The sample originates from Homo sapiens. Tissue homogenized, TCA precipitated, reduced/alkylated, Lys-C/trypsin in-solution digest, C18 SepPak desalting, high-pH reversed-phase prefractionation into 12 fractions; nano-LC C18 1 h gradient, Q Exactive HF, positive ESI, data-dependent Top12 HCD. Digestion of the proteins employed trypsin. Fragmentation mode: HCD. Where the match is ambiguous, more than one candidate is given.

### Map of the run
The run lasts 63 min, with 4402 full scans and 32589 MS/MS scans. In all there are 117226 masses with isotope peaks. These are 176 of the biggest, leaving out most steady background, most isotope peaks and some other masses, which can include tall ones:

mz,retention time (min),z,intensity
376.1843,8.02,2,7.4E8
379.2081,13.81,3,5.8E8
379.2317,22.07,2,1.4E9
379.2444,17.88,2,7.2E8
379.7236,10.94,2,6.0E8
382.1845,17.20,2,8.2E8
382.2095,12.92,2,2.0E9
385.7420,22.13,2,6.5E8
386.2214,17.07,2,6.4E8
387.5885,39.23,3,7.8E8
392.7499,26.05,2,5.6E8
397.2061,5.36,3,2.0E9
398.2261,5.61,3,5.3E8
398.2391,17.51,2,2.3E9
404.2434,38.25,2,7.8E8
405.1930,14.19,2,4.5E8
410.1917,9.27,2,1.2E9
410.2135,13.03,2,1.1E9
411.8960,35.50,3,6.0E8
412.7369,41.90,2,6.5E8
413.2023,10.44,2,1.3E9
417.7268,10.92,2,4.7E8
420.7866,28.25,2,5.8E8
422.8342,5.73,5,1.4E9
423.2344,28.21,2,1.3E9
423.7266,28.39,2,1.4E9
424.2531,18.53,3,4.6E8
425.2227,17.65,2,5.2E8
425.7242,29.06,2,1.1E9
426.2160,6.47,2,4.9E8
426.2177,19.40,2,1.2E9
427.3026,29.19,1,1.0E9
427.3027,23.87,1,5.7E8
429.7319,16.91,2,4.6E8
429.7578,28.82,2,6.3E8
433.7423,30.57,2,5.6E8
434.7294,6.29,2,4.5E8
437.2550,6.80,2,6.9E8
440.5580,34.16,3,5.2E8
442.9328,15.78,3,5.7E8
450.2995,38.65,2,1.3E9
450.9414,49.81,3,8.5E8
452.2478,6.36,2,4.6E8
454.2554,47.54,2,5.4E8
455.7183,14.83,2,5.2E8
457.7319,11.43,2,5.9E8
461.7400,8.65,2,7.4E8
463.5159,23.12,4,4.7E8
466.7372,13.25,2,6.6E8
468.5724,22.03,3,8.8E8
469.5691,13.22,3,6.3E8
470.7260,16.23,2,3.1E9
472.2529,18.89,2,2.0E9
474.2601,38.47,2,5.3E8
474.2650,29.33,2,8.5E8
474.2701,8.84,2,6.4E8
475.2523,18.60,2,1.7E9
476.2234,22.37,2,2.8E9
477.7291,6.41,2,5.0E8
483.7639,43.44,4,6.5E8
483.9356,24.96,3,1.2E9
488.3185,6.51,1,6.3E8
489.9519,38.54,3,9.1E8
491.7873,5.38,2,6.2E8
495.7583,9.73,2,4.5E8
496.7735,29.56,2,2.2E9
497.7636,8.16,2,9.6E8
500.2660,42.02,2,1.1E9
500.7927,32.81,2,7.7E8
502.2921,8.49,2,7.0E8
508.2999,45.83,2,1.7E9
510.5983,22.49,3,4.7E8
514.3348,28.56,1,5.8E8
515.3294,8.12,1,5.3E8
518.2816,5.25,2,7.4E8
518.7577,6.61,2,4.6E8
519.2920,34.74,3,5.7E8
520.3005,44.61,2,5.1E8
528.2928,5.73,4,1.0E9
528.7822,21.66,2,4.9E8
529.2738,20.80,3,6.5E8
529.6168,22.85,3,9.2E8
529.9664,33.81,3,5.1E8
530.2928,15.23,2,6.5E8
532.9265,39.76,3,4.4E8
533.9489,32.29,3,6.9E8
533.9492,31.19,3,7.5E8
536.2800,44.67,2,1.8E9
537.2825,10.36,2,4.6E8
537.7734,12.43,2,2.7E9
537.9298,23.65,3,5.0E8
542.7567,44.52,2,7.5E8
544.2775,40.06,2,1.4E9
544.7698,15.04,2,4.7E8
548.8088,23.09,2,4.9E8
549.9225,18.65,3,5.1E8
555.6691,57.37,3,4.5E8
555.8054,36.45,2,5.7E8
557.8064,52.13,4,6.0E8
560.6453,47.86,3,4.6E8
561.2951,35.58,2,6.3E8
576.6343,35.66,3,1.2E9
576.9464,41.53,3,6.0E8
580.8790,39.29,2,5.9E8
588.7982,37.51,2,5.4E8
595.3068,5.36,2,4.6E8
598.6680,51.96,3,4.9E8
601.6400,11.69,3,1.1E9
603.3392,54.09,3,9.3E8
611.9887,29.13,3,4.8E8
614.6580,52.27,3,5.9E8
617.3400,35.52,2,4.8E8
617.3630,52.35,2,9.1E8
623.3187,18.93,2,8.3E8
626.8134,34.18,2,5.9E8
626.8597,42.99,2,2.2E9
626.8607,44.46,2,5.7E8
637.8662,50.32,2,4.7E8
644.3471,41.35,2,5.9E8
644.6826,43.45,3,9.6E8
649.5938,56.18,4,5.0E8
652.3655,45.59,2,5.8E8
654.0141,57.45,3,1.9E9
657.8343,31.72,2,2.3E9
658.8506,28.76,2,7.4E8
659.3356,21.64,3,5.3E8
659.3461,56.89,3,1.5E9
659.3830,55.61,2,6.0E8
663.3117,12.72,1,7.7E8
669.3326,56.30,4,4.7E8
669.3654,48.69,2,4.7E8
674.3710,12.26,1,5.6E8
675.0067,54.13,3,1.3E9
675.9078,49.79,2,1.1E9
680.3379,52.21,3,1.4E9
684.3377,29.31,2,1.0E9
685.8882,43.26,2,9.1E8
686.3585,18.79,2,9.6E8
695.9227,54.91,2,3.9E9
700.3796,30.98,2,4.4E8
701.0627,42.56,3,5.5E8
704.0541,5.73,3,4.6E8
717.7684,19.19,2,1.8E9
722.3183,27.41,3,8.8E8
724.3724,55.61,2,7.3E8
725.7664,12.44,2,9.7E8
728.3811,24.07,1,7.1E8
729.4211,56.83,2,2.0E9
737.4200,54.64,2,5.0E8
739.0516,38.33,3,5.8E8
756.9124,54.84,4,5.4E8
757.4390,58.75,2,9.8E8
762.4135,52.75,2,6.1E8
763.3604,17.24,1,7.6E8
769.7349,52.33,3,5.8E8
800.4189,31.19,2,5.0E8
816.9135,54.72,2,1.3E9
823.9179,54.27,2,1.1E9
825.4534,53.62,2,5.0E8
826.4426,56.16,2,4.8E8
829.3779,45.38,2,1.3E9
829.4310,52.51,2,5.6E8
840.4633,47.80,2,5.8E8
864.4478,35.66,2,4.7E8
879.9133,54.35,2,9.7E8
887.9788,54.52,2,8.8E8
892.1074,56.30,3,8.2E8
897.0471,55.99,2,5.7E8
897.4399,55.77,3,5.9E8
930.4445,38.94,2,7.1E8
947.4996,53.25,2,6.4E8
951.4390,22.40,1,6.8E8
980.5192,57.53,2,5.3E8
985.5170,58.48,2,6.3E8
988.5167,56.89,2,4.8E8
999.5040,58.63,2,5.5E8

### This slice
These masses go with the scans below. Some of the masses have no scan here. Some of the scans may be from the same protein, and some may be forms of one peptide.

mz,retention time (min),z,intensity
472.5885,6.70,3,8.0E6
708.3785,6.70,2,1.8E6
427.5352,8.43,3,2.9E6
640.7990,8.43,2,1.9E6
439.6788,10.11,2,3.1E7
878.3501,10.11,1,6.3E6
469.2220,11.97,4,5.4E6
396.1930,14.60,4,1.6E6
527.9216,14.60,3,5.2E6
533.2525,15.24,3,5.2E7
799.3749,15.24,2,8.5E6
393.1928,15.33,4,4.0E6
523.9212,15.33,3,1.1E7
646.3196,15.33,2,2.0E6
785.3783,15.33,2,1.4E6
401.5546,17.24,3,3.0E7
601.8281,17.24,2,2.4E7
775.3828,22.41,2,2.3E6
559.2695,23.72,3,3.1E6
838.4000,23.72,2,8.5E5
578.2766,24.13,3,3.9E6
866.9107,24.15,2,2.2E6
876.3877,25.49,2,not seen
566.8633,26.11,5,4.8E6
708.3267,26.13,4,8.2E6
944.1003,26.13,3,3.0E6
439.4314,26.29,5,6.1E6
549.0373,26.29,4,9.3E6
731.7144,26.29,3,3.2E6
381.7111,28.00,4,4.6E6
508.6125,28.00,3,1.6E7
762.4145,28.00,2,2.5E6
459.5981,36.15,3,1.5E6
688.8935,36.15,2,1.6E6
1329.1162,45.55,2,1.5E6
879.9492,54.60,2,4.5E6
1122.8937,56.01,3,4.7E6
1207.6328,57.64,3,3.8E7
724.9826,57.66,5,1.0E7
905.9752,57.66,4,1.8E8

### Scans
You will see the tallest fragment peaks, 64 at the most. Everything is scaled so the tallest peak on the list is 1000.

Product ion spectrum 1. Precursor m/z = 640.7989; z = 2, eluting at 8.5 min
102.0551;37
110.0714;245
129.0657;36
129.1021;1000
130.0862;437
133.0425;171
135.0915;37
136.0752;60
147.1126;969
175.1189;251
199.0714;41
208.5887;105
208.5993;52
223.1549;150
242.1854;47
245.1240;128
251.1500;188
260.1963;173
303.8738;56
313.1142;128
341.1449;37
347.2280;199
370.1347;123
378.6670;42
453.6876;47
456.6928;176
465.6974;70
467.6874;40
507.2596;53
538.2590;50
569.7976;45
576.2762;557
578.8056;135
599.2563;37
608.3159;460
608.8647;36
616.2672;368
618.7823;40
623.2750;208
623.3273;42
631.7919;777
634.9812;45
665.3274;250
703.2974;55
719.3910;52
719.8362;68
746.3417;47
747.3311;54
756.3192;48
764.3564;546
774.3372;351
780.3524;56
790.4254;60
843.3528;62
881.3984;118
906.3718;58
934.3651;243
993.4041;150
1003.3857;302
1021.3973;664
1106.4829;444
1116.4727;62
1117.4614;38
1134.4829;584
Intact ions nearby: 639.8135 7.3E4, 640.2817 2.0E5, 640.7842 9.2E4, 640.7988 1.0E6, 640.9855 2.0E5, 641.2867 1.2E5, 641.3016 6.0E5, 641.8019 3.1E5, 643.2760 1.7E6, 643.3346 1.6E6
Explained peaks:
147.1126,y1
260.1963,y2
347.2280,y3
507.2596,y4
665.3274,y6
780.3524,y7
881.3984,y8
576.2762,y10++
616.2672,b5
703.2974,b6
774.3372,b7
934.3651,b8
467.6874,b8++
1021.3973,b9
1134.4829,b10
129.1021,y1-H2O
130.0862,y1-NH3
242.1854,y2-H2O
756.3192,b7-H2O
378.6670,b7-H2O++
1003.3857,b9-H2O
1116.4727,b10-H2O
1117.4614,b10-NH3
102.0551,a1
746.3417,a7
906.3718,a8
993.4041,a9
1106.4829,a10
631.7919,parent-H2O++
133.0425,immonium C(cam)
Peptide call: ENRTDSAC(+57.02)SLK
Probability correct: 0.99
From: Nesprin-1 (SYNE1, Q8NF91)

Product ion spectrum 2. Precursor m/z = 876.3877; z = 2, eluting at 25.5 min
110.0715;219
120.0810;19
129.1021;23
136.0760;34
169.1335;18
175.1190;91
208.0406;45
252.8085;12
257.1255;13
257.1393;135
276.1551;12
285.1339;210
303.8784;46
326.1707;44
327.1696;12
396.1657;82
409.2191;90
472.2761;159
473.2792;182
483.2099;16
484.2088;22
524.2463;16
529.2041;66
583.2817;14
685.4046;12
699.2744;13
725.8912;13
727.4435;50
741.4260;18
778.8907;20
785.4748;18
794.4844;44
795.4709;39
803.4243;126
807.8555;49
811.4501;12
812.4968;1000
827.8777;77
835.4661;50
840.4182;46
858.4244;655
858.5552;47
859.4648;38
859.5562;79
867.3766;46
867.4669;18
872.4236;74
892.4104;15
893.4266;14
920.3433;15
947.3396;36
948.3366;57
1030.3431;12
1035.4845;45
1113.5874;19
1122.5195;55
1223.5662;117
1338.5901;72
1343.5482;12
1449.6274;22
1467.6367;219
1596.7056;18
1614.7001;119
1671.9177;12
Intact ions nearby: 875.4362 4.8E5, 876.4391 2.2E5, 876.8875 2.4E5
Explained peaks:
175.1190,y1
409.2191,y3
524.2463,y4
872.4236,y7
1035.4845,y8
1122.5195,y9
1223.5662,y10
1338.5901,y11
1467.6367,y12
1614.7001,y13
807.8555,y13++
285.1339,b2
529.2041,b4
1343.5482,b11
1449.6274,y12-H2O
1596.7056,y13-H2O
396.1657,b3-H2O
699.2744,b6-H2O
257.1393,a2
867.3766,parent-H2O++
110.0715,immonium H
120.0810,immonium F
136.0760,immonium Y
Peptide call: HFEDTSYGYKDFSR
Probability correct: 0.99
From: Sestrin-1 (SESN1, Q9Y6P5)

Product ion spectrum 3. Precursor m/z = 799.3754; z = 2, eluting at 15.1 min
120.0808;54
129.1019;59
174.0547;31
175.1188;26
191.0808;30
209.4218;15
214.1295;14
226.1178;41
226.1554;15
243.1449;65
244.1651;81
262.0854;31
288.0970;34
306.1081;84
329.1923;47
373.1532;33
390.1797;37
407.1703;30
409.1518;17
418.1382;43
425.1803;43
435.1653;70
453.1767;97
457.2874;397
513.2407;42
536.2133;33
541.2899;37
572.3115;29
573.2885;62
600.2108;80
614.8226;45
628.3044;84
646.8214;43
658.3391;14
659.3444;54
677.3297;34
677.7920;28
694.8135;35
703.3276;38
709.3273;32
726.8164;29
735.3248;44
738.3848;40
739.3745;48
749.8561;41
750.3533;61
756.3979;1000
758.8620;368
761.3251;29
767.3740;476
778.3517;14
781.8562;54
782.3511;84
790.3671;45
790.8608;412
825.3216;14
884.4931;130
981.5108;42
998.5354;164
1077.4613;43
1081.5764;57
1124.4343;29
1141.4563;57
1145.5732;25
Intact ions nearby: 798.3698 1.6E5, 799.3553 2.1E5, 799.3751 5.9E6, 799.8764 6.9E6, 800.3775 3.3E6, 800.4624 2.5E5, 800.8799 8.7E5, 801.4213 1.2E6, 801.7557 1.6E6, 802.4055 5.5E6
Explained peaks:
244.1651,y2
457.2874,y4
572.3115,y5
659.3444,y6
756.3979,y7
884.4931,y8
998.5354,y9
1145.5732,y10
573.2885,y10++
646.8214,y11++
306.1081,b2
453.1767,b3
600.2108,b4
1141.4563,b9
677.7920,b11++
129.1019,y1-H2O
226.1554,y2-H2O
738.3848,y7-H2O
739.3745,y7-NH3
981.5108,y9-NH3
1081.5764,y10-CH4SO
541.2899,y10-CH4SO++
614.8226,y11-CH4SO++
288.0970,b2-H2O
435.1653,b3-H2O
536.2133,b4-CH4SO
778.3517,b6-CH4SO
825.3216,b6-NH3
1077.4613,b9-CH4SO
1124.4343,b9-NH3
191.0808,a1
425.1803,a3
767.3740,parent-CH4SO++
790.3671,parent-H2O++
790.8608,parent-NH3++
214.1295,internal-GR
243.1449,internal-NK
262.0854,internal-M(+15.99)N
390.1797,internal-M(+15.99)NK
409.1518,internal-FM(+15.99)N
513.2407,internal-PSDGR
120.0808,immonium F
Peptide call: W(+31.99)SFM(+15.99)NKPSDGRPK
Probability correct: 0.90
From: NADH dehydrogenase [ubiquinone] flavoprotein 1, mitochondrial (NDUFV1, P49821)

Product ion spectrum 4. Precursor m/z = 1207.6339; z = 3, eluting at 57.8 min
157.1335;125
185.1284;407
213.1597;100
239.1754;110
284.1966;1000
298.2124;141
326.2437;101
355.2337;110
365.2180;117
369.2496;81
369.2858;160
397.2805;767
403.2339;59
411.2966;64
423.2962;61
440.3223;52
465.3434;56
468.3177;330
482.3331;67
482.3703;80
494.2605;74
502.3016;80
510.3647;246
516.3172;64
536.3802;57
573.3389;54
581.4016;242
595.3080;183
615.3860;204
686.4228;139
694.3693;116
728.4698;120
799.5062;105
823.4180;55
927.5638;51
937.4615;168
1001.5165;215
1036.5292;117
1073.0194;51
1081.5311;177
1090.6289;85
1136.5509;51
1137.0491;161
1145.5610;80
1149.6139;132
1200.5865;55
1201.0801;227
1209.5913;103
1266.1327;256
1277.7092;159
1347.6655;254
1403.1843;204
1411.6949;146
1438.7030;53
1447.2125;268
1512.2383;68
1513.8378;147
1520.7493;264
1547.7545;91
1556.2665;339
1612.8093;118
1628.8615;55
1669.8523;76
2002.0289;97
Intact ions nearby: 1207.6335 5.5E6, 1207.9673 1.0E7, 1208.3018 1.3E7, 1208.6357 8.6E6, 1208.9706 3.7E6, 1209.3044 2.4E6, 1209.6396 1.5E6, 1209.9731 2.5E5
Explained peaks:
365.2180,y3
494.2605,y4
595.3080,y5
823.4180,y7
937.4615,y8
1036.5292,y9
1149.6139,y10
1277.7092,y11
1513.8378,y13
1628.8615,y14
2002.0289,y17
1001.5165,y17++
1081.5311,y18++
1145.5610,y19++
1209.5913,y20++
1266.1327,y21++
1347.6655,y22++
1411.6949,y23++
1447.2125,y24++
1520.7493,y25++
1556.2665,y26++
1612.8093,y27++
185.1284,b2
284.1966,b3
397.2805,b4
510.3647,b5
581.4016,b6
728.4698,b7
799.5062,b8
927.5638,b9
1090.6289,b10
1073.0194,y18-NH3++
1136.5509,y19-H2O++
1137.0491,y19-NH3++
1200.5865,y20-H2O++
1201.0801,y20-NH3++
1403.1843,y23-NH3++
1438.7030,y24-NH3++
1512.2383,y25-NH3++
1547.7545,y26-NH3++
157.1335,a2
369.2858,a4
482.3703,a5
213.1597,internal-LV
298.2124,internal-LIA
326.2437,internal-LVL
403.2339,internal-IAFA
440.3223,internal-VKLV
Peptide call: ALVLIAFAQYLQQC(+57.02)PFEDHVKLVNEVTEFAK
Probability correct: 0.99
From: Albumin (ALB, P02768)

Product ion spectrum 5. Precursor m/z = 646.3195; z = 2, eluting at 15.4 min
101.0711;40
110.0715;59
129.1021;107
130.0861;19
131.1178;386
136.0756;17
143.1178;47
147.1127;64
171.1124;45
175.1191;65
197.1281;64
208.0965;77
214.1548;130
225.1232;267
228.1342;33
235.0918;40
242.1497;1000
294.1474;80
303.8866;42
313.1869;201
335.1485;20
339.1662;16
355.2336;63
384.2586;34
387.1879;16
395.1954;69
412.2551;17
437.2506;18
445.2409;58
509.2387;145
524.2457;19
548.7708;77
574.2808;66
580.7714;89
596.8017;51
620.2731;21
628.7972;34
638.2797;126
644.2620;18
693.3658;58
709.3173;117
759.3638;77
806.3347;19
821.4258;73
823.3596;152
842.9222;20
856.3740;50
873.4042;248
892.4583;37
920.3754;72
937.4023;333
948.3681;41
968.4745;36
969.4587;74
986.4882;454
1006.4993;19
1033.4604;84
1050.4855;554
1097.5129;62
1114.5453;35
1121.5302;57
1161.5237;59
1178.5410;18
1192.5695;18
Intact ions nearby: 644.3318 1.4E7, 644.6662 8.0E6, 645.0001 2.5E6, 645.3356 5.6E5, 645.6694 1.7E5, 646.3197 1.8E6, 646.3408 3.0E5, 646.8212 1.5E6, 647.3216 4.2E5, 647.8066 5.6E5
Explained peaks:
147.1127,y1
294.1474,y2
395.1954,y3
509.2387,y4
638.2797,y5
709.3173,y6
823.3596,y7
937.4023,y8
1050.4855,y9
1178.5410,y10
242.1497,b2
355.2336,b3
129.1021,y1-H2O
130.0861,y1-NH3
445.2409,y4-CH4SO
574.2808,y5-CH4SO
620.2731,y5-H2O
759.3638,y7-CH4SO
806.3347,y7-NH3
873.4042,y8-CH4SO
920.3754,y8-NH3
986.4882,y9-CH4SO
1033.4604,y9-NH3
1114.5453,y10-CH4SO
1161.5237,y10-NH3
580.7714,y10-H2O++
225.1232,b2-NH3
214.1548,a2
228.1342,internal-IN
101.0711,immonium Q
Peptide call: IQINNAENTM(+15.99)K
Probability correct: 0.99
From: Laminin subunit alpha-4 (LAMA4, Q16363)

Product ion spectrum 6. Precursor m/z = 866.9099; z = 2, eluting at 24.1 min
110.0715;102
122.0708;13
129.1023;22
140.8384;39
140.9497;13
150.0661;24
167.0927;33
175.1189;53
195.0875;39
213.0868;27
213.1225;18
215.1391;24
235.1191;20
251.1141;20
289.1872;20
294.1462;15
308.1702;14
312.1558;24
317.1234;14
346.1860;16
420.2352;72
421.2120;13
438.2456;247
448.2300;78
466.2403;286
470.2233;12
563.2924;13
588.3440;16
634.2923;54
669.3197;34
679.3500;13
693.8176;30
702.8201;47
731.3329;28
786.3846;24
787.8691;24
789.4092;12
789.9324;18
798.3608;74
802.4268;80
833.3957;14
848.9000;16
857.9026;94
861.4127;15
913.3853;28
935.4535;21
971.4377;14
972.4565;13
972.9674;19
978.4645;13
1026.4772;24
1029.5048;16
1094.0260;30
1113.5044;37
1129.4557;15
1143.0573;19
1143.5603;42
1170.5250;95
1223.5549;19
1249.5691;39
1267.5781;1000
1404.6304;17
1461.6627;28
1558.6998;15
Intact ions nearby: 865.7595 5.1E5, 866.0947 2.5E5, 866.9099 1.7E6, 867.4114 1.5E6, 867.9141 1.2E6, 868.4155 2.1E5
Explained peaks:
175.1189,y1
669.3197,y5
798.3608,y6
913.3853,y7
1026.4772,y8
1113.5044,y9
1170.5250,y10
1267.5781,y11
634.2923,y11++
1404.6304,y12
702.8201,y12++
1461.6627,y13
731.3329,y13++
787.8691,y14++
466.2403,b5
563.2924,b6
935.4535,b10
1558.6998,b15
1249.5691,y11-H2O
693.8176,y12-H2O++
448.2300,b5-H2O
802.4268,b9-H2O
438.2456,a5
857.9026,parent-H2O++
167.0927,internal-GH-CO
195.0875,internal-GH
215.1391,internal-TL
235.1191,internal-HP
308.1702,internal-LGH
470.2233,internal-PGSLD
110.0715,immonium H
Peptide call: GTLGHPGSLDETTYER
Probability correct: 0.99
From: Frataxin, mitochondrial (FXN, Q16595)

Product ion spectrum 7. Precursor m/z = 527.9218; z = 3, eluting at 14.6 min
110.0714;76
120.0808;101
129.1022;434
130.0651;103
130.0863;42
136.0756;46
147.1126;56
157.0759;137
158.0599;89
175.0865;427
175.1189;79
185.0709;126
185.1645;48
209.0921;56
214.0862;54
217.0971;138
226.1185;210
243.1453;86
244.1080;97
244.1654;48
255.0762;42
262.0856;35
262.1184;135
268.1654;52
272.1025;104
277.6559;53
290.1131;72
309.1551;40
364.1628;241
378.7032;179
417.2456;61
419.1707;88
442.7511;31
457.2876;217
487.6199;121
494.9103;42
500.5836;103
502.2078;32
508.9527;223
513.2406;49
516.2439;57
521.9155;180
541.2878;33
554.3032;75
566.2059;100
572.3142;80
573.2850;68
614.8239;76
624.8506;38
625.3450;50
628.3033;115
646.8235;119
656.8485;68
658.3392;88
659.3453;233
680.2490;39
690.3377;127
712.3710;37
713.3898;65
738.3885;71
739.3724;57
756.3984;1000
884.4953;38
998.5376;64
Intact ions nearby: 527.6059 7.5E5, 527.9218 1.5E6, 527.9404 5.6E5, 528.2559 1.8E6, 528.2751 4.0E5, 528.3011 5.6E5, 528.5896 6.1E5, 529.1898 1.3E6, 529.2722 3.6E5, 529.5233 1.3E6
Against scan 3, the neutral mass is about 15.99 Da lighter. Recurring here: that scan's y4, y5, y6, y7, y8, y9, y10++ and y11++. Moved by the same mass: that scan's b2 to 290.1131.
Explained peaks:
147.1126,y1
244.1654,y2
457.2876,y4
572.3142,y5
659.3453,y6
756.3984,y7
378.7032,y7++
884.4953,y8
442.7511,y8++
998.5376,y9
573.2850,y10++
646.8235,y11++
690.3377,y12++
290.1131,b2
129.1022,y1-H2O
130.0863,y1-NH3
554.3032,y5-H2O
277.6559,y5-H2O++
738.3885,y7-H2O
739.3724,y7-NH3
541.2878,y10-CH4SO++
614.8239,y11-CH4SO++
658.3392,y12-CH4SO++
272.1025,b2-H2O
419.1707,b3-H2O
566.2059,b4-H2O
680.2490,b5-H2O
175.0865,a1
262.1184,a2
521.9155,parent-H2O+++
243.1453,internal-NK
262.0856,internal-M(+15.99)N
513.2406,internal-PSDGR
120.0808,immonium F
Peptide call: W(+15.99)SFM(+15.99)NKPSDGRPK
Probability correct: 0.90
From: NADH dehydrogenase [ubiquinone] flavoprotein 1, mitochondrial (NDUFV1, P49821)

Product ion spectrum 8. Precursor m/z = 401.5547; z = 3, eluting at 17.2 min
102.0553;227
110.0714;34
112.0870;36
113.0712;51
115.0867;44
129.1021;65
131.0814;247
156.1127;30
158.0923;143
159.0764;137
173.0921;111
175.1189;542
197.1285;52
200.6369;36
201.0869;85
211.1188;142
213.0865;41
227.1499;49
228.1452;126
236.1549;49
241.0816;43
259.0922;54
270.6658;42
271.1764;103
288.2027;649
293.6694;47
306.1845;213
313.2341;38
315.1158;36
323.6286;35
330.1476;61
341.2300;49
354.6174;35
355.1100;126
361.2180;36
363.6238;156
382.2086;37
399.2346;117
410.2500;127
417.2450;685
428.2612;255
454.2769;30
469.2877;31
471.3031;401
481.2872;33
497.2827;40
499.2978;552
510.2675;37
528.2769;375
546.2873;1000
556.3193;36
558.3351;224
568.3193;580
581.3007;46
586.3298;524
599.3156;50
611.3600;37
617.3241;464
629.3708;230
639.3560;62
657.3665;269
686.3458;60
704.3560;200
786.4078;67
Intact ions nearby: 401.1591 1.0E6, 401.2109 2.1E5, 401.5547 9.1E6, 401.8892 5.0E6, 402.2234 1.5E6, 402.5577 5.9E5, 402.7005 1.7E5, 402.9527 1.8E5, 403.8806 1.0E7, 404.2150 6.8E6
Explained peaks:
175.1189,y1
288.2027,y2
417.2450,y3
546.2873,y4
617.3241,y5
704.3560,y6
228.1452,b2
341.2300,b3
428.2612,b4
499.2978,b5
586.3298,b6
293.6694,b6++
657.3665,b7
786.4078,b8
158.0923,y1-NH3
271.1764,y2-NH3
399.2346,y3-H2O
528.2769,y4-H2O
599.3156,y5-H2O
686.3458,y6-H2O
211.1188,b2-NH3
410.2500,b4-H2O
481.2872,b5-H2O
568.3193,b6-H2O
639.3560,b7-H2O
313.2341,a3
471.3031,a5
558.3351,a6
629.3708,a7
131.0814,internal-SA-CO
159.0764,internal-SA
173.0921,internal-AE-CO
201.0869,internal-AE
241.0816,internal-EE-H2O
259.0922,internal-EE
102.0553,immonium E
112.0870,immonium R-NH3
Peptide call: ARISASAEELR
Probability correct: 0.99
From: Apolipoprotein A-IV (APOA4, P06727)

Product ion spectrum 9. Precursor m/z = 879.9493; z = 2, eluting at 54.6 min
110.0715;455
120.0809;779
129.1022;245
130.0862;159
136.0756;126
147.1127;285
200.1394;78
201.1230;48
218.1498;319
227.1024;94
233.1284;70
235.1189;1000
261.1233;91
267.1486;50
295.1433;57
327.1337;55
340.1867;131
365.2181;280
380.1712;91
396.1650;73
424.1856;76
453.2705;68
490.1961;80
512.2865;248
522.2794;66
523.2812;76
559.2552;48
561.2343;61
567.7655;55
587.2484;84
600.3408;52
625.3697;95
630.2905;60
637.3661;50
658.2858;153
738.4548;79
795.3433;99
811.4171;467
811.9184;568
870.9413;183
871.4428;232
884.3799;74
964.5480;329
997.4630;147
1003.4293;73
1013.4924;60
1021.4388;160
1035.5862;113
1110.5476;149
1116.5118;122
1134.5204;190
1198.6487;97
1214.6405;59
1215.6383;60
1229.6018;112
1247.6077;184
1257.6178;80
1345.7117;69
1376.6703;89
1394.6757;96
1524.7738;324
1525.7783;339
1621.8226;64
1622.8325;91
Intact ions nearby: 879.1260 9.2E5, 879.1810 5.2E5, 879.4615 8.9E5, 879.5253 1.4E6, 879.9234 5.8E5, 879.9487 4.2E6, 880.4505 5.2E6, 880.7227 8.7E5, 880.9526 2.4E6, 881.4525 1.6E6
Explained peaks: no assignments
Peptide call: unassigned

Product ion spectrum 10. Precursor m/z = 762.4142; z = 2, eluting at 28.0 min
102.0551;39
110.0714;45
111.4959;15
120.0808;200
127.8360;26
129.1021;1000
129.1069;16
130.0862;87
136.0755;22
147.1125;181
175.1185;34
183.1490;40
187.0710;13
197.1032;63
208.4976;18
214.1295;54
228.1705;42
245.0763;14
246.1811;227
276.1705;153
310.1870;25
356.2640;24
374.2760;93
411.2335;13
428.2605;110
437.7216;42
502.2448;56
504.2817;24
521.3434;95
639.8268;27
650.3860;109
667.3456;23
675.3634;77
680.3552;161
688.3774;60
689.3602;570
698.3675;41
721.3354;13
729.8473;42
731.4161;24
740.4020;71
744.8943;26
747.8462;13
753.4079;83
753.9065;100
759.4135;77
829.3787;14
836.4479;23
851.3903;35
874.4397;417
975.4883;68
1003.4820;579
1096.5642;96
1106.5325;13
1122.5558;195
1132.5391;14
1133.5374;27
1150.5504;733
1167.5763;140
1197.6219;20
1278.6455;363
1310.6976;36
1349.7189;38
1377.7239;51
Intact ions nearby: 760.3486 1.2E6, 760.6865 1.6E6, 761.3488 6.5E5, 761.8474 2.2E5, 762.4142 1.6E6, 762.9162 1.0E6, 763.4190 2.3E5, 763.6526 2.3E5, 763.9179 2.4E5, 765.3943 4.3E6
Explained peaks:
147.1125,y1
246.1811,y2
374.2760,y3
521.3434,y4
650.3860,y5
836.4479,y7
1096.5642,y9
1197.6219,y10
1310.6976,y11
214.1295,b2
428.2605,b4
688.3774,b6
759.4135,b7
874.4397,b8
437.7216,b8++
1003.4820,b9
502.2448,b9++
1150.5504,b10
1278.6455,b11
639.8268,b11++
1377.7239,b12
689.3602,b12++
129.1021,y1-H2O
130.0862,y1-NH3
228.1705,y2-H2O
356.2640,y3-H2O
197.1032,b2-NH3
310.1870,b3-NH3
411.2335,b4-NH3
1132.5391,b10-H2O
680.3552,b12-H2O++
731.4161,a7
975.4883,a9
1122.5558,a10
1349.7189,a12
753.4079,parent-H2O++
753.9065,parent-NH3++
187.0710,internal-AD
245.0763,internal-DE
276.1705,internal-FK
504.2817,internal-EFKV
102.0551,immonium E
120.0808,immonium F
136.0755,immonium Y
Peptide call: GRLTPYADEFKVK
Probability correct: 0.99
From: Apolipoprotein A-IV (APOA4, P06727)

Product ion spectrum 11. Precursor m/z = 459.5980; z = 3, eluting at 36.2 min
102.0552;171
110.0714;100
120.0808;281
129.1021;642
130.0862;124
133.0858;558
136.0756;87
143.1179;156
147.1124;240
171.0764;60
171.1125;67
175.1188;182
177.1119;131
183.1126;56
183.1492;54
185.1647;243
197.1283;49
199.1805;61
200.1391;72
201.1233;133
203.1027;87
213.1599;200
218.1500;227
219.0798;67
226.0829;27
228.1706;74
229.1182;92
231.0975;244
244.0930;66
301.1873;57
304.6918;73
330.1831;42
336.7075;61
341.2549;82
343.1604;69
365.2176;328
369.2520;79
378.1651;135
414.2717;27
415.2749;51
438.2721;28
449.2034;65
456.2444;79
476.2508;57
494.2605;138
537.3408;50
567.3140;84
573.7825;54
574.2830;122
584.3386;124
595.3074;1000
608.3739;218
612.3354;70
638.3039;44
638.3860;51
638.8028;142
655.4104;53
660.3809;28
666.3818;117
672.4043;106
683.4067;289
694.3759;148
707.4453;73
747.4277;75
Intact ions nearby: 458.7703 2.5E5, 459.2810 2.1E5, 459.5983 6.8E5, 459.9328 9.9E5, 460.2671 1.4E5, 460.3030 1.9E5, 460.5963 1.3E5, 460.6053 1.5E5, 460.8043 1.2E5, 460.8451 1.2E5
Relative to scan 4, the neutral mass is about 2244.11 Da lighter. The peaks in common include that scan's y3, y4 and y5.
Explained peaks:
147.1124,y1
218.1500,y2
365.2176,y3
183.1126,y3++
494.2605,y4
595.3074,y5
694.3759,y6
228.1706,b2
341.2549,b3
683.4067,b6
129.1021,y1-H2O
130.0862,y1-NH3
200.1391,y2-H2O
201.1233,y2-NH3
476.2508,y4-H2O
537.3408,b5-NH3
666.3818,b6-NH3
655.4104,a6
343.1604,internal-VNE
378.1651,internal-TEF
449.2034,internal-TEFA
456.2444,internal-LVNE
102.0552,immonium E
120.0808,immonium F
Peptide call: VKLVNEVTEFAK
Probability correct: 0.99
From: Albumin (ALB, P02768)

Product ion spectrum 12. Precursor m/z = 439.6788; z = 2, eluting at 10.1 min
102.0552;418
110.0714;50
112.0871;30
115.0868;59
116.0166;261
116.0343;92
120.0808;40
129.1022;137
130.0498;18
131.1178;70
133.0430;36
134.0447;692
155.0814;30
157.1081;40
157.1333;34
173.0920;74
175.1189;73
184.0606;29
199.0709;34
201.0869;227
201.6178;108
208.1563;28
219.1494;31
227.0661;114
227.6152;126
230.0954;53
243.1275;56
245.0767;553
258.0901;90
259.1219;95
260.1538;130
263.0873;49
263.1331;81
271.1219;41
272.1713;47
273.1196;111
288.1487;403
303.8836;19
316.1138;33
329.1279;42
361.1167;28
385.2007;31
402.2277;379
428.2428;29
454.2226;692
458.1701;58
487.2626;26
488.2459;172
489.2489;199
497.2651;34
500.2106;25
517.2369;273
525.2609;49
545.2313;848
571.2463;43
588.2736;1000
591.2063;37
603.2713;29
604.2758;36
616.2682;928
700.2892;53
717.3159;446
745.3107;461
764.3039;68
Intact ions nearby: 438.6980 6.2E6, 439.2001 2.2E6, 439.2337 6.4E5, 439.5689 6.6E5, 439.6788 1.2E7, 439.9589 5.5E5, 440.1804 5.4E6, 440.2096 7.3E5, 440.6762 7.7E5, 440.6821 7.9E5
Explained peaks:
134.0447,y1
263.0873,y2
591.2063,y5
288.1487,b2
385.2007,b3
545.2313,b4
273.1196,b4++
616.2682,b5
745.3107,b6
116.0343,y1-H2O
245.0767,y2-H2O
316.1138,y3-H2O
271.1219,b2-NH3
260.1538,a2
517.2369,a4
588.2736,a5
717.3159,a6
173.0920,internal-AE-CO
201.0869,internal-AE
230.0954,internal-PC(+57.02)-CO
258.0901,internal-PC(+57.02)
329.1279,internal-PC(+57.02)A
361.1167,internal-C(+57.02)AE
458.1701,internal-PC(+57.02)AE
102.0552,immonium E
112.0871,immonium R-NH3
133.0430,immonium C(cam)
Peptide call: RMPC(+57.02)AED
Probability correct: 0.95
From: Albumin (ALB, P02768)

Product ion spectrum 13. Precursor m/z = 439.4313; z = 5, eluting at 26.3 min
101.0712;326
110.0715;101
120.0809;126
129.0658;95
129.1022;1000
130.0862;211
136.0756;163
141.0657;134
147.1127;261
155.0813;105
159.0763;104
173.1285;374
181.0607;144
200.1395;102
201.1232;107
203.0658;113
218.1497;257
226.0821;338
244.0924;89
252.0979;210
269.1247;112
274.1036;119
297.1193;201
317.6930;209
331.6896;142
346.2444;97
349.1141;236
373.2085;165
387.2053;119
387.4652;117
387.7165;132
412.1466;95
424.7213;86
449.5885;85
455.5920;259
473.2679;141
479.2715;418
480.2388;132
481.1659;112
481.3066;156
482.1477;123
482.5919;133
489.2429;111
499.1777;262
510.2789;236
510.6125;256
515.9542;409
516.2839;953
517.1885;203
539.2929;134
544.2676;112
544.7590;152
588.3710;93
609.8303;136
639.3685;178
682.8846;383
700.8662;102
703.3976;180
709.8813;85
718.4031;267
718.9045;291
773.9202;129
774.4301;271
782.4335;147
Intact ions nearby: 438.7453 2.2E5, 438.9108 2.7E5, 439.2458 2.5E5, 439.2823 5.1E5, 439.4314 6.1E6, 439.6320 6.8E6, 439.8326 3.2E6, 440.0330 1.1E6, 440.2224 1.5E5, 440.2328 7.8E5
Explained peaks:
147.1127,y1
218.1497,y2
346.2444,y3
588.3710,y5
703.3976,y6
774.4301,y7
387.7165,y7++
639.3685,y11++
682.8846,y12++
455.5920,y12+++
718.4031,y13++
479.2715,y13+++
782.4335,y14++
244.0924,b2
517.1885,b5
129.1022,y1-H2O
130.0862,y1-NH3
200.1395,y2-H2O
201.1232,y2-NH3
773.9202,y14-NH3++
226.0821,b2-H2O
297.1193,b3-H2O
412.1466,b4-H2O
499.1777,b5-H2O
274.1036,internal-ADS
101.0712,immonium Q
110.0715,immonium H
718.9045,y13++ M+1
Peptide call: ENADSLQASLRPHADELKAK
Probability correct: 0.99
From: Apolipoprotein A-IV (APOA4, P06727)

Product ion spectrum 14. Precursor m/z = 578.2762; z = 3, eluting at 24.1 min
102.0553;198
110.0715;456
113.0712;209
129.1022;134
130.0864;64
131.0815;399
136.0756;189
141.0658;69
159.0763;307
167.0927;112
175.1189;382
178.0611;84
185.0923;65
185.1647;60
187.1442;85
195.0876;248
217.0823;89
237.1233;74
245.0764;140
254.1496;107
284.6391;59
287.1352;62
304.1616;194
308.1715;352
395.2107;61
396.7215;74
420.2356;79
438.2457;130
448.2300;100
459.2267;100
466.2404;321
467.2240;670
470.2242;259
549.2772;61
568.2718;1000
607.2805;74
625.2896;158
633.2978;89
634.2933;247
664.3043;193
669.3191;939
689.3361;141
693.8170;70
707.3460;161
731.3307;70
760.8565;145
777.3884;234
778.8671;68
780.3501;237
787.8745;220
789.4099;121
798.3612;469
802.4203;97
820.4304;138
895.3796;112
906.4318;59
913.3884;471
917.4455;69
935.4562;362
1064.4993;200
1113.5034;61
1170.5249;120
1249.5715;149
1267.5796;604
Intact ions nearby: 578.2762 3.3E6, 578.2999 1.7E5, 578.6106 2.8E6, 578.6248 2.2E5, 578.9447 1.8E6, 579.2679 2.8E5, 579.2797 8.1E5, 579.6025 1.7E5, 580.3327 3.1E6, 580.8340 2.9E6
Same neutral mass as scan 6, at another charge and at about the same time. Shared peaks include that scan's y6, y7, y9, y10, y11, y11++, y13++ and y14++.
Explained peaks:
175.1189,y1
304.1616,y2
467.2240,y3
568.2718,y4
284.6391,y4++
669.3191,y5
798.3612,y6
913.3884,y7
1113.5034,y9
1170.5249,y10
1267.5796,y11
634.2933,y11++
731.3307,y13++
787.8745,y14++
159.0763,b2
466.2404,b5
707.3460,b8
820.4304,b9
935.4562,b10
1064.4993,b11
287.1352,y2-NH3
780.3501,y6-H2O
895.3796,y7-H2O
1249.5715,y11-H2O
625.2896,y11-H2O++
693.8170,y12-H2O++
778.8671,y14-H2O++
141.0658,b2-H2O
254.1496,b3-H2O
448.2300,b5-H2O
689.3361,b8-H2O
802.4203,b9-H2O
917.4455,b10-H2O
459.2267,b10-H2O++
131.0815,a2
438.2457,a5
167.0927,internal-GH-CO
195.0876,internal-GH
217.0823,internal-DE-CO
245.0764,internal-DE
308.1715,internal-LGH
470.2242,internal-PGSLD
102.0553,immonium E
110.0715,immonium H
136.0756,immonium Y
Peptide call: GTLGHPGSLDETTYER
Probability correct: 0.99
From: Frataxin, mitochondrial (FXN, Q16595)

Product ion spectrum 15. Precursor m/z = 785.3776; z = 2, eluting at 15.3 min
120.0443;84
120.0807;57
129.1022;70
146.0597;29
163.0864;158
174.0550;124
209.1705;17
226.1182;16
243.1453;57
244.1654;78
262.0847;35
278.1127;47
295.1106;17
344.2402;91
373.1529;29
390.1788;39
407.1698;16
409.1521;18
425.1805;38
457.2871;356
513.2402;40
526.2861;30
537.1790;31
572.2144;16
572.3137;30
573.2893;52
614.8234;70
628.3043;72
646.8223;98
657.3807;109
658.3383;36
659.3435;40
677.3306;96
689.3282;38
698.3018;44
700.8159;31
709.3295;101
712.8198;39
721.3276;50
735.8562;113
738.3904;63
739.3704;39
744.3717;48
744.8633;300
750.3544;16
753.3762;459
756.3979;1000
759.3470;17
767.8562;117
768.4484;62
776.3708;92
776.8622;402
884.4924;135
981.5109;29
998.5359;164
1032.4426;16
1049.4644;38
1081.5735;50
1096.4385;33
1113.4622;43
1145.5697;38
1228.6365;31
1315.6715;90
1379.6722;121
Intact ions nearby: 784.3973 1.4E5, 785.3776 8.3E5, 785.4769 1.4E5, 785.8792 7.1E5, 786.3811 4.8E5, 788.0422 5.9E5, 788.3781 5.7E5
Against scan 7, this peptide measures about 12.00 Da lighter. Recurring here: that scan's y4, y5, y6, y7, y8, y9, y10++ and y11++. Moved by the same mass: that scan's b2 to 278.1127.
Explained peaks:
244.1654,y2
457.2871,y4
572.3137,y5
659.3435,y6
756.3979,y7
884.4924,y8
998.5359,y9
1145.5697,y10
573.2893,y10++
646.8223,y11++
1379.6722,y12
278.1127,b2
425.1805,b3
572.2144,b4
1113.4622,b9
129.1022,y1-H2O
738.3904,y7-H2O
739.3704,y7-NH3
981.5109,y9-NH3
1081.5735,y10-CH4SO
1228.6365,y11-CH4SO
614.8234,y11-CH4SO++
1315.6715,y12-CH4SO
407.1698,b3-H2O
750.3544,b6-CH4SO
1049.4644,b9-CH4SO
1096.4385,b9-NH3
163.0864,a1
753.3762,parent-CH4SO++
776.3708,parent-H2O++
776.8622,parent-NH3++
243.1453,internal-NK
262.0847,internal-M(+15.99)N
295.1106,internal-FM(+15.99)
390.1788,internal-M(+15.99)NK
409.1521,internal-FM(+15.99)N
513.2402,internal-PSDGR
120.0807,immonium F
Peptide call: W(+3.99)SFM(+15.99)NKPSDGRPK
Probability correct: 0.90
From: NADH dehydrogenase [ubiquinone] flavoprotein 1, mitochondrial (NDUFV1, P49821)

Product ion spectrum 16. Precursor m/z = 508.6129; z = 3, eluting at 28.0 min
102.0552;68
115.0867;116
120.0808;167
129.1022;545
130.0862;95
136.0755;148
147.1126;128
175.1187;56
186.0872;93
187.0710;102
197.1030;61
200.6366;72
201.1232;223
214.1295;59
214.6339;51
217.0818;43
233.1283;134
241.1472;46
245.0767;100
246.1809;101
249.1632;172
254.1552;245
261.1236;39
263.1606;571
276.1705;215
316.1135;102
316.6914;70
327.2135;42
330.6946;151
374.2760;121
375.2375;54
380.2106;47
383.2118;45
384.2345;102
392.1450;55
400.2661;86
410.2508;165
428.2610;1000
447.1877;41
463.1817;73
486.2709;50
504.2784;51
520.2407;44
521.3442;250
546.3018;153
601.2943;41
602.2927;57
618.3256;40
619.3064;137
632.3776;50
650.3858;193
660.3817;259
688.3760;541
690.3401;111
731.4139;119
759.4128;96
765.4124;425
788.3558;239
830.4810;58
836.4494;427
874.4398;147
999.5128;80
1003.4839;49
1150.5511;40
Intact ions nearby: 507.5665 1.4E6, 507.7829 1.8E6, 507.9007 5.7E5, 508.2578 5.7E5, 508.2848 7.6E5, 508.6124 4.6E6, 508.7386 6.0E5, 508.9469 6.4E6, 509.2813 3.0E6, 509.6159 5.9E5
Same neutral mass as scan 10, at another charge and at about the same time. Shared peaks include scan 10's b9, b10, y1, y2, y3, y4, y5 and y7.
Explained peaks:
147.1126,y1
246.1809,y2
374.2760,y3
521.3442,y4
650.3858,y5
765.4124,y6
383.2118,y6++
836.4494,y7
999.5128,y8
214.1295,b2
327.2135,b3
428.2610,b4
214.6339,b4++
263.1606,b5++
688.3760,b6
759.4128,b7
380.2106,b7++
874.4398,b8
1003.4839,b9
1150.5511,b10
129.1022,y1-H2O
130.0862,y1-NH3
632.3776,y5-H2O
316.6914,y5-H2O++
197.1030,b2-NH3
410.2508,b4-H2O
254.1552,b5-H2O++
400.2661,a4
660.3817,a6
731.4139,a7
187.0710,internal-AD
217.0818,internal-DE-CO
233.1283,internal-PY-CO
245.0767,internal-DE
261.1236,internal-PY
276.1705,internal-FK
316.1135,internal-ADE
375.2375,internal-FKV
392.1450,internal-DEF
447.1877,internal-PYAD
463.1817,internal-ADEF
504.2784,internal-EFKV
520.2407,internal-DEFK
102.0552,immonium E
120.0808,immonium F
136.0755,immonium Y
Peptide call: GRLTPYADEFKVK
Probability correct: 0.99
From: Apolipoprotein A-IV (APOA4, P06727)

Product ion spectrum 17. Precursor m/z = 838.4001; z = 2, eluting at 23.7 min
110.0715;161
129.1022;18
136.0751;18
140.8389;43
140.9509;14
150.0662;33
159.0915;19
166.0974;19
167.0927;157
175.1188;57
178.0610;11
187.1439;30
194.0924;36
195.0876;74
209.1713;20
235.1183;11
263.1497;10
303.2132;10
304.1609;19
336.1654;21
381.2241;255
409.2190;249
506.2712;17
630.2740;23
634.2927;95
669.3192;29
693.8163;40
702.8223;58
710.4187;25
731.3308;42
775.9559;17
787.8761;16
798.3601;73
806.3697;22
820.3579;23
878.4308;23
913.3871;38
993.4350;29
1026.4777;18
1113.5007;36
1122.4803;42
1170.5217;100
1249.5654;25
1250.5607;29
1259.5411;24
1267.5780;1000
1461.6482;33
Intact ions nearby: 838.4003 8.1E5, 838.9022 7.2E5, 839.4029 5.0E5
Compared with scan 6, the neutral mass is about 57.02 Da lighter. Shared peaks include that scan's y9, y10, y11, y11++, y12++, y13, y13++ and y14++. Shifted by that mass: that scan's b5 to 409.2190 (b4 here), b6 to 506.2712 (b5 here), b10 to 878.4308 (b9 here).
Explained peaks:
175.1188,y1
304.1609,y2
669.3192,y5
798.3601,y6
913.3871,y7
1026.4777,y8
1113.5007,y9
1170.5217,y10
1267.5780,y11
634.2927,y11++
702.8223,y12++
1461.6482,y13
731.3308,y13++
787.8761,y14++
409.2190,b4
506.2712,b5
878.4308,b9
1249.5654,y11-H2O
1250.5607,y11-NH3
693.8163,y12-H2O++
187.1439,a2
381.2241,a4
167.0927,internal-GH-CO
195.0876,internal-GH
235.1183,internal-HP
110.0715,immonium H
136.0751,immonium Y
Peptide call: TLGHPGSLDETTYER
Probability correct: 0.99
From: Frataxin, mitochondrial (FXN, Q16595)

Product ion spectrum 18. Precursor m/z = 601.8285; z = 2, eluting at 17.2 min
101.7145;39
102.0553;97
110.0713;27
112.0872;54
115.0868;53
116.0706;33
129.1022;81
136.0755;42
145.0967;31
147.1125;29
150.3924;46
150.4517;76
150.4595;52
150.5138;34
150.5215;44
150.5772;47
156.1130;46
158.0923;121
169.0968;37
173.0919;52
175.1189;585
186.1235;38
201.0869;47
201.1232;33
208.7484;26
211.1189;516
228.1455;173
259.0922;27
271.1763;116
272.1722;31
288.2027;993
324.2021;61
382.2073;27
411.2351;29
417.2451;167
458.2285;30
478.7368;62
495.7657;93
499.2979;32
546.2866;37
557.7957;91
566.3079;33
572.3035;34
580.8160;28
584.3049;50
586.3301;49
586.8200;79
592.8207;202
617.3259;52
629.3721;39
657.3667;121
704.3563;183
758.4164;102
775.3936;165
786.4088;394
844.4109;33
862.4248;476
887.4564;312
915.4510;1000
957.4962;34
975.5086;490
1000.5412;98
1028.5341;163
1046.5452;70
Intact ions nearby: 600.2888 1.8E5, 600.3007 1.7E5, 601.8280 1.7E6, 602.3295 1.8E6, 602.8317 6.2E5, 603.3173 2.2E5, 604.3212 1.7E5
The same neutral mass as scan 8, in a different charge state and at about the same time. Recurring here: scan 8's b7, b8, y1, y2, y3, y4, y5 and y6.
Explained peaks:
175.1189,y1
288.2027,y2
417.2451,y3
546.2866,y4
617.3259,y5
704.3563,y6
775.3936,y7
862.4248,y8
975.5086,y9
566.3079,y10++
228.1455,b2
499.2979,b5
586.3301,b6
657.3667,b7
786.4088,b8
915.4510,b9
458.2285,b9++
1028.5341,b10
158.0923,y1-NH3
271.1763,y2-NH3
844.4109,y8-H2O
957.4962,y9-H2O
557.7957,y10-NH3++
211.1189,b2-NH3
324.2021,b3-NH3
411.2351,b4-NH3
629.3721,a7
758.4164,a8
887.4564,a9
1000.5412,a10
592.8207,parent-H2O++
173.0919,internal-AE-CO
201.0869,internal-AE
201.1232,internal-IS
259.0922,internal-EE
102.0553,immonium E
112.0872,immonium R-NH3
Peptide call: ARISASAEELR
Probability correct: 0.99
From: Apolipoprotein A-IV (APOA4, P06727)

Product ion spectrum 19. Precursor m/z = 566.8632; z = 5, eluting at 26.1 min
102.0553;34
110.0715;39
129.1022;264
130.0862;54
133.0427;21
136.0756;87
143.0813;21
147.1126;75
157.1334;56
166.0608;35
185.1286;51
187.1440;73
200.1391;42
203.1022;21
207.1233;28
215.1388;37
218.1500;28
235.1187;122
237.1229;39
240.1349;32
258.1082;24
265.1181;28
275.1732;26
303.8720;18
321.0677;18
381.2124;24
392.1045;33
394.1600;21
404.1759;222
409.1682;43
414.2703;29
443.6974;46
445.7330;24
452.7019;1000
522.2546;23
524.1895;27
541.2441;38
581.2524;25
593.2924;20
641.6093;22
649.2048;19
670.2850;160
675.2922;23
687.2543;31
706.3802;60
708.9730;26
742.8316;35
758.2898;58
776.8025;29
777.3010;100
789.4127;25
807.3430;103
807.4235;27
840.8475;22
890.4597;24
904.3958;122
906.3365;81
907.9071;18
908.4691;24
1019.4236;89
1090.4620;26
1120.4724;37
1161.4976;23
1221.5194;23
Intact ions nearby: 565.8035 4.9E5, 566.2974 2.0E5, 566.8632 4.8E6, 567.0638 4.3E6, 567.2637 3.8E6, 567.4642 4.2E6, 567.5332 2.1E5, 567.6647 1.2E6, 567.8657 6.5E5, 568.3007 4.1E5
Explained peaks:
147.1126,y1
218.1500,y2
381.2124,y3
541.2441,y4
670.2850,y5
807.3430,y6
404.1759,y6++
904.3958,y7
452.7019,y7++
1019.4236,y8
1090.4620,y9
1161.4976,y10
581.2524,y10++
776.8025,y13++
840.8475,y14++
641.6093,y16+++
675.2922,y17+++
708.9730,y18+++
185.1286,b2
414.2703,b4
706.3802,b6
807.4235,b7
908.4691,b8
129.1022,y1-H2O
130.0862,y1-NH3
200.1391,y2-H2O
443.6974,y7-H2O++
789.4127,b7-H2O
890.4597,b8-H2O
445.7330,b8-H2O++
157.1334,a2
143.0813,internal-AA
187.1440,internal-TL-CO
203.1022,internal-TT
207.1233,internal-PH-CO
215.1388,internal-TL
235.1187,internal-PH
237.1229,internal-TY-CO
258.1082,internal-AAD
265.1181,internal-TY
321.0677,internal-C(+57.02)C(+57.02)
392.1045,internal-C(+57.02)C(+57.02)A
394.1600,internal-TYE
522.2546,internal-KTYE
524.1895,internal-PHEC(+57.02)
687.2543,internal-PHEC(+57.02)Y
758.2898,internal-PHEC(+57.02)YA
102.0553,immonium E
110.0715,immonium H
133.0427,immonium C(cam)
136.0756,immonium Y
Peptide call: LAKTYETTLEKC(+57.02)C(+57.02)AAADPHEC(+57.02)YAK
Probability correct: 0.99
From: Albumin (ALB, P02768)

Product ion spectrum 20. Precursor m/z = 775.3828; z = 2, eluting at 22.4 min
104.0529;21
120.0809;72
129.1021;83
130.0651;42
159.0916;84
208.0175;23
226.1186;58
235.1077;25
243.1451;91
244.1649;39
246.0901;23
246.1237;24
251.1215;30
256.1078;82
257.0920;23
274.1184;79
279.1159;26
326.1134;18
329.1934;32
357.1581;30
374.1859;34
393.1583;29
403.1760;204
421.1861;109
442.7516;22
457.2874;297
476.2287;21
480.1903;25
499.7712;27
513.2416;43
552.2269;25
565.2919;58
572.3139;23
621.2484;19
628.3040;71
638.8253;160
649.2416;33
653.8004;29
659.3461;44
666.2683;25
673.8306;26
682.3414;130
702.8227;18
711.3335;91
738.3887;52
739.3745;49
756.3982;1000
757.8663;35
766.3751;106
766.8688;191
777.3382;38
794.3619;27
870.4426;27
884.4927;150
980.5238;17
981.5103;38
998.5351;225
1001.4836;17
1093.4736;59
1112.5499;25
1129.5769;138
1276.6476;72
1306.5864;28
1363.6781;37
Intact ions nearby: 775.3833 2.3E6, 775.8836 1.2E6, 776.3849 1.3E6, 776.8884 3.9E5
Against scan 7, the neutral mass is about 31.99 Da lighter. Recurring here: scan 7's y2, y4, y5, y6, y7, y8, y8++ and y9.
Explained peaks:
244.1649,y2
457.2874,y4
572.3139,y5
659.3461,y6
756.3982,y7
884.4927,y8
442.7516,y8++
998.5351,y9
499.7712,y9++
1129.5769,y10
565.2919,y10++
1276.6476,y11
638.8253,y11++
1363.6781,y12
682.3414,y12++
274.1184,b2
421.1861,b3
552.2269,b4
666.2683,b5
794.3619,b6
1093.4736,b9
1306.5864,b11
653.8004,b11++
129.1021,y1-H2O
738.3887,y7-H2O
739.3745,y7-NH3
980.5238,y9-H2O
981.5103,y9-NH3
1112.5499,y10-NH3
673.8306,y12-NH3++
256.1078,b2-H2O
403.1760,b3-H2O
649.2416,b5-NH3
777.3382,b6-NH3
246.1237,a2
766.3751,parent-H2O++
766.8688,parent-NH3++
235.1077,internal-SF
243.1451,internal-NK
246.0901,internal-MN
251.1215,internal-FM-CO
279.1159,internal-FM
374.1859,internal-MNK
393.1583,internal-FMN
480.1903,internal-SFMN
513.2416,internal-PSDGR
104.0529,immonium M
120.0809,immonium F
159.0916,immonium W
Peptide call: WSFMNKPSDGRPK
Probability correct: 0.99
From: NADH dehydrogenase [ubiquinone] flavoprotein 1, mitochondrial (NDUFV1, P49821)

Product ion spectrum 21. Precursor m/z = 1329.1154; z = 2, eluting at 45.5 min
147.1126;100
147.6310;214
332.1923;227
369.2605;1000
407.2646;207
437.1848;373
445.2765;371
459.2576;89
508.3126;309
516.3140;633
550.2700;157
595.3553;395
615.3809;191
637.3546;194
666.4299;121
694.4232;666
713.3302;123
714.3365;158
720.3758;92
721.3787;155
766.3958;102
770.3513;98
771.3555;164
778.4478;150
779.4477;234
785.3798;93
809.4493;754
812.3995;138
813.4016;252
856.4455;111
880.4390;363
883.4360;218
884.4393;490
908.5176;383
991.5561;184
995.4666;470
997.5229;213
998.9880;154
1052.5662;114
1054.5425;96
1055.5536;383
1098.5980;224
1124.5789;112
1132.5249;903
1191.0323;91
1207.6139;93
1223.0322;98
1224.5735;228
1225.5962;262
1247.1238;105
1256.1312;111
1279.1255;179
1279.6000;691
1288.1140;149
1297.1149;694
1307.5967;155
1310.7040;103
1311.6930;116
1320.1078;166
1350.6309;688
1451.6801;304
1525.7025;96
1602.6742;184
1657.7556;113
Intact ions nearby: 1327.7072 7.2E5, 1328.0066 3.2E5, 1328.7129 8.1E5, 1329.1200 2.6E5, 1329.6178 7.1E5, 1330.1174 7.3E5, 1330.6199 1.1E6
Explained peaks:
147.1126,y1
407.2646,y3
508.3126,y4
637.3546,y5
766.3958,y6
880.4390,y7
995.4666,y8
1132.5249,y9
1279.6000,y10
1350.6309,y11
1451.6801,y12
1602.6742,y13
1223.0322,y20++
369.2605,b3
595.3553,b5
694.4232,b6
809.4493,b7
908.5176,b8
1055.5536,b9
1307.5967,b11
1525.7025,b13
1191.0323,y20-CH4SO++
991.5561,b9-CH4SO
666.4299,a6
1297.1149,parent-CH4SO++
1320.1078,parent-H2O++
Peptide call: LVRPEVDVM(+15.99)C(+47.98)TAFHDNEETFLK
Probability correct: 0.90
From: Albumin (ALB, P02768)

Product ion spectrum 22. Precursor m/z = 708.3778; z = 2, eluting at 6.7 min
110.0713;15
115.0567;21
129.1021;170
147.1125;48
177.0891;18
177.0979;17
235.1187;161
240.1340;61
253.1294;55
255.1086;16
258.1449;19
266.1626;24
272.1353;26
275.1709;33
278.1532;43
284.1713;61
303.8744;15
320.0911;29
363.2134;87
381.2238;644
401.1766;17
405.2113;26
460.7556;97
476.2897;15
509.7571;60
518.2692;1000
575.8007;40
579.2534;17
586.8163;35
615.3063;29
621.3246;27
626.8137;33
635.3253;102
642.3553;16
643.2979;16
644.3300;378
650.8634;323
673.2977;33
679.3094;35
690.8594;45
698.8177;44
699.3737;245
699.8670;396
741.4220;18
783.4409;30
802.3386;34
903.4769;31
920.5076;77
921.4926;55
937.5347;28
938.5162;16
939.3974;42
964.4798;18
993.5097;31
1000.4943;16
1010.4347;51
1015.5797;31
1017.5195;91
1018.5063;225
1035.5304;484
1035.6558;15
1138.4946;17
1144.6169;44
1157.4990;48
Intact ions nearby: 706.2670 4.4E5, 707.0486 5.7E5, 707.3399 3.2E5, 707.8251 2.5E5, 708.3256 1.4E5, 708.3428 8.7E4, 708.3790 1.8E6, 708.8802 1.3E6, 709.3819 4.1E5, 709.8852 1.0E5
Explained peaks:
147.1125,y1
284.1713,y2
381.2238,y3
1015.5797,y8
1144.6169,y9
650.8634,y10++
272.1353,b2
401.1766,b3
783.4409,b6
920.5076,b7
460.7556,b7++
1035.5304,b8
518.2692,b8++
635.3253,b10++
129.1021,y1-H2O
266.1626,y2-H2O
363.2134,y3-H2O
642.3553,y10-NH3++
255.1086,b2-NH3
903.4769,b7-NH3
1017.5195,b8-H2O
1018.5063,b8-NH3
509.7571,b8-NH3++
626.8137,b10-NH3++
699.3737,parent-H2O++
699.8670,parent-NH3++
235.1187,internal-PH
110.0713,immonium H
Peptide call: DREILRHDPHK
Probability correct: 0.99
From: NADH dehydrogenase [ubiquinone] flavoprotein 1, mitochondrial (NDUFV1, P49821)

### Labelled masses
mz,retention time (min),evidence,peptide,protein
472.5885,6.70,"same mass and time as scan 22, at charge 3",DREILRHDPHK,NDUFV1
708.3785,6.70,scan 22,DREILRHDPHK,NDUFV1
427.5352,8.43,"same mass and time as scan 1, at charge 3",ENRTDSAC(+57.02)SLK,SYNE1
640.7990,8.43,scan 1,ENRTDSAC(+57.02)SLK,SYNE1
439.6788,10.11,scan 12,RMPC(+57.02)AED,ALB
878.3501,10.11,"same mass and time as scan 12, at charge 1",RMPC(+57.02)AED,ALB
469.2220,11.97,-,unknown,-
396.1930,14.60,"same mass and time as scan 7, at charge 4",W(+15.99)SFM(+15.99)NKPSDGRPK,NDUFV1
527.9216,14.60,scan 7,W(+15.99)SFM(+15.99)NKPSDGRPK,NDUFV1
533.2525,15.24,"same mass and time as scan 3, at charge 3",W(+31.99)SFM(+15.99)NKPSDGRPK,NDUFV1
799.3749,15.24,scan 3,W(+31.99)SFM(+15.99)NKPSDGRPK,NDUFV1
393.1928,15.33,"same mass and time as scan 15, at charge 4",W(+3.99)SFM(+15.99)NKPSDGRPK,NDUFV1
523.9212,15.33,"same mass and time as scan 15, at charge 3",W(+3.99)SFM(+15.99)NKPSDGRPK,NDUFV1
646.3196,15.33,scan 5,IQINNAENTM(+15.99)K,LAMA4
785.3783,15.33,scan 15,W(+3.99)SFM(+15.99)NKPSDGRPK,NDUFV1
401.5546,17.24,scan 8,ARISASAEELR,APOA4
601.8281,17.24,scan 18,ARISASAEELR,APOA4
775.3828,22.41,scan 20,WSFMNKPSDGRPK,NDUFV1
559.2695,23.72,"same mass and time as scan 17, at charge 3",TLGHPGSLDETTYER,FXN
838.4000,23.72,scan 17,TLGHPGSLDETTYER,FXN
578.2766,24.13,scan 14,GTLGHPGSLDETTYER,FXN
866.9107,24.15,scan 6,GTLGHPGSLDETTYER,FXN
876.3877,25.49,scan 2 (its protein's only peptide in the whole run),HFEDTSYGYKDFSR,SESN1 (rests on one peptide)
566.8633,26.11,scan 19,LAKTYETTLEKC(+57.02)C(+57.02)AAADPHEC(+57.02)YAK,ALB
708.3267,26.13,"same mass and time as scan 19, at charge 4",LAKTYETTLEKC(+57.02)C(+57.02)AAADPHEC(+57.02)YAK,ALB
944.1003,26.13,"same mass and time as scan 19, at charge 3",LAKTYETTLEKC(+57.02)C(+57.02)AAADPHEC(+57.02)YAK,ALB
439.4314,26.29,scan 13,ENADSLQASLRPHADELKAK,APOA4
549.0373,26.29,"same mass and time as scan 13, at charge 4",ENADSLQASLRPHADELKAK,APOA4
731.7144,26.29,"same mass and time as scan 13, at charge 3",ENADSLQASLRPHADELKAK,APOA4
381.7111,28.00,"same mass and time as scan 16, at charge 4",GRLTPYADEFKVK,APOA4
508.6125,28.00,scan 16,GRLTPYADEFKVK,APOA4
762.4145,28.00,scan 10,GRLTPYADEFKVK,APOA4
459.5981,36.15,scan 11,VKLVNEVTEFAK,ALB
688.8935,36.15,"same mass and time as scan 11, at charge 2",VKLVNEVTEFAK,ALB
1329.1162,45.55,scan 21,LVRPEVDVM(+15.99)C(+47.98)TAFHDNEETFLK,ALB
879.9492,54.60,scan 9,unknown,-
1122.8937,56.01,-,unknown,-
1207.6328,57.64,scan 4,ALVLIAFAQYLQQC(+57.02)PFEDHVKLVNEVTEFAK,ALB
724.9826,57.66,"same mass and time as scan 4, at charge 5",ALVLIAFAQYLQQC(+57.02)PFEDHVKLVNEVTEFAK,ALB
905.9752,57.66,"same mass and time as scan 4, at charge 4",ALVLIAFAQYLQQC(+57.02)PFEDHVKLVNEVTEFAK,ALB

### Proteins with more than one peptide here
- Scans 3, 7, 15, 20 and 22: 2 peptides of NADH dehydrogenase [ubiquinone] flavoprotein 1, mitochondrial (NDUFV1, P49821). These scans cover residues 99-111 and 127-137 of its 464 residues.
- Scans 4, 11, 12, 19 and 21: 5 peptides of Albumin (ALB, P02768). These scans cover residues 45-75, 139-160, 373-396 and 469-475 of its 609 residues.
- Scans 6, 14 and 17: 2 peptides of Frataxin, mitochondrial (FXN, Q16595). These scans cover residues 82-97 of its 210 residues.
- Scans 8, 10, 13, 16 and 18: 3 peptides of Apolipoprotein A-IV (APOA4, P06727). These scans cover residues 170-189, 199-211 and 254-264 of its 396 residues.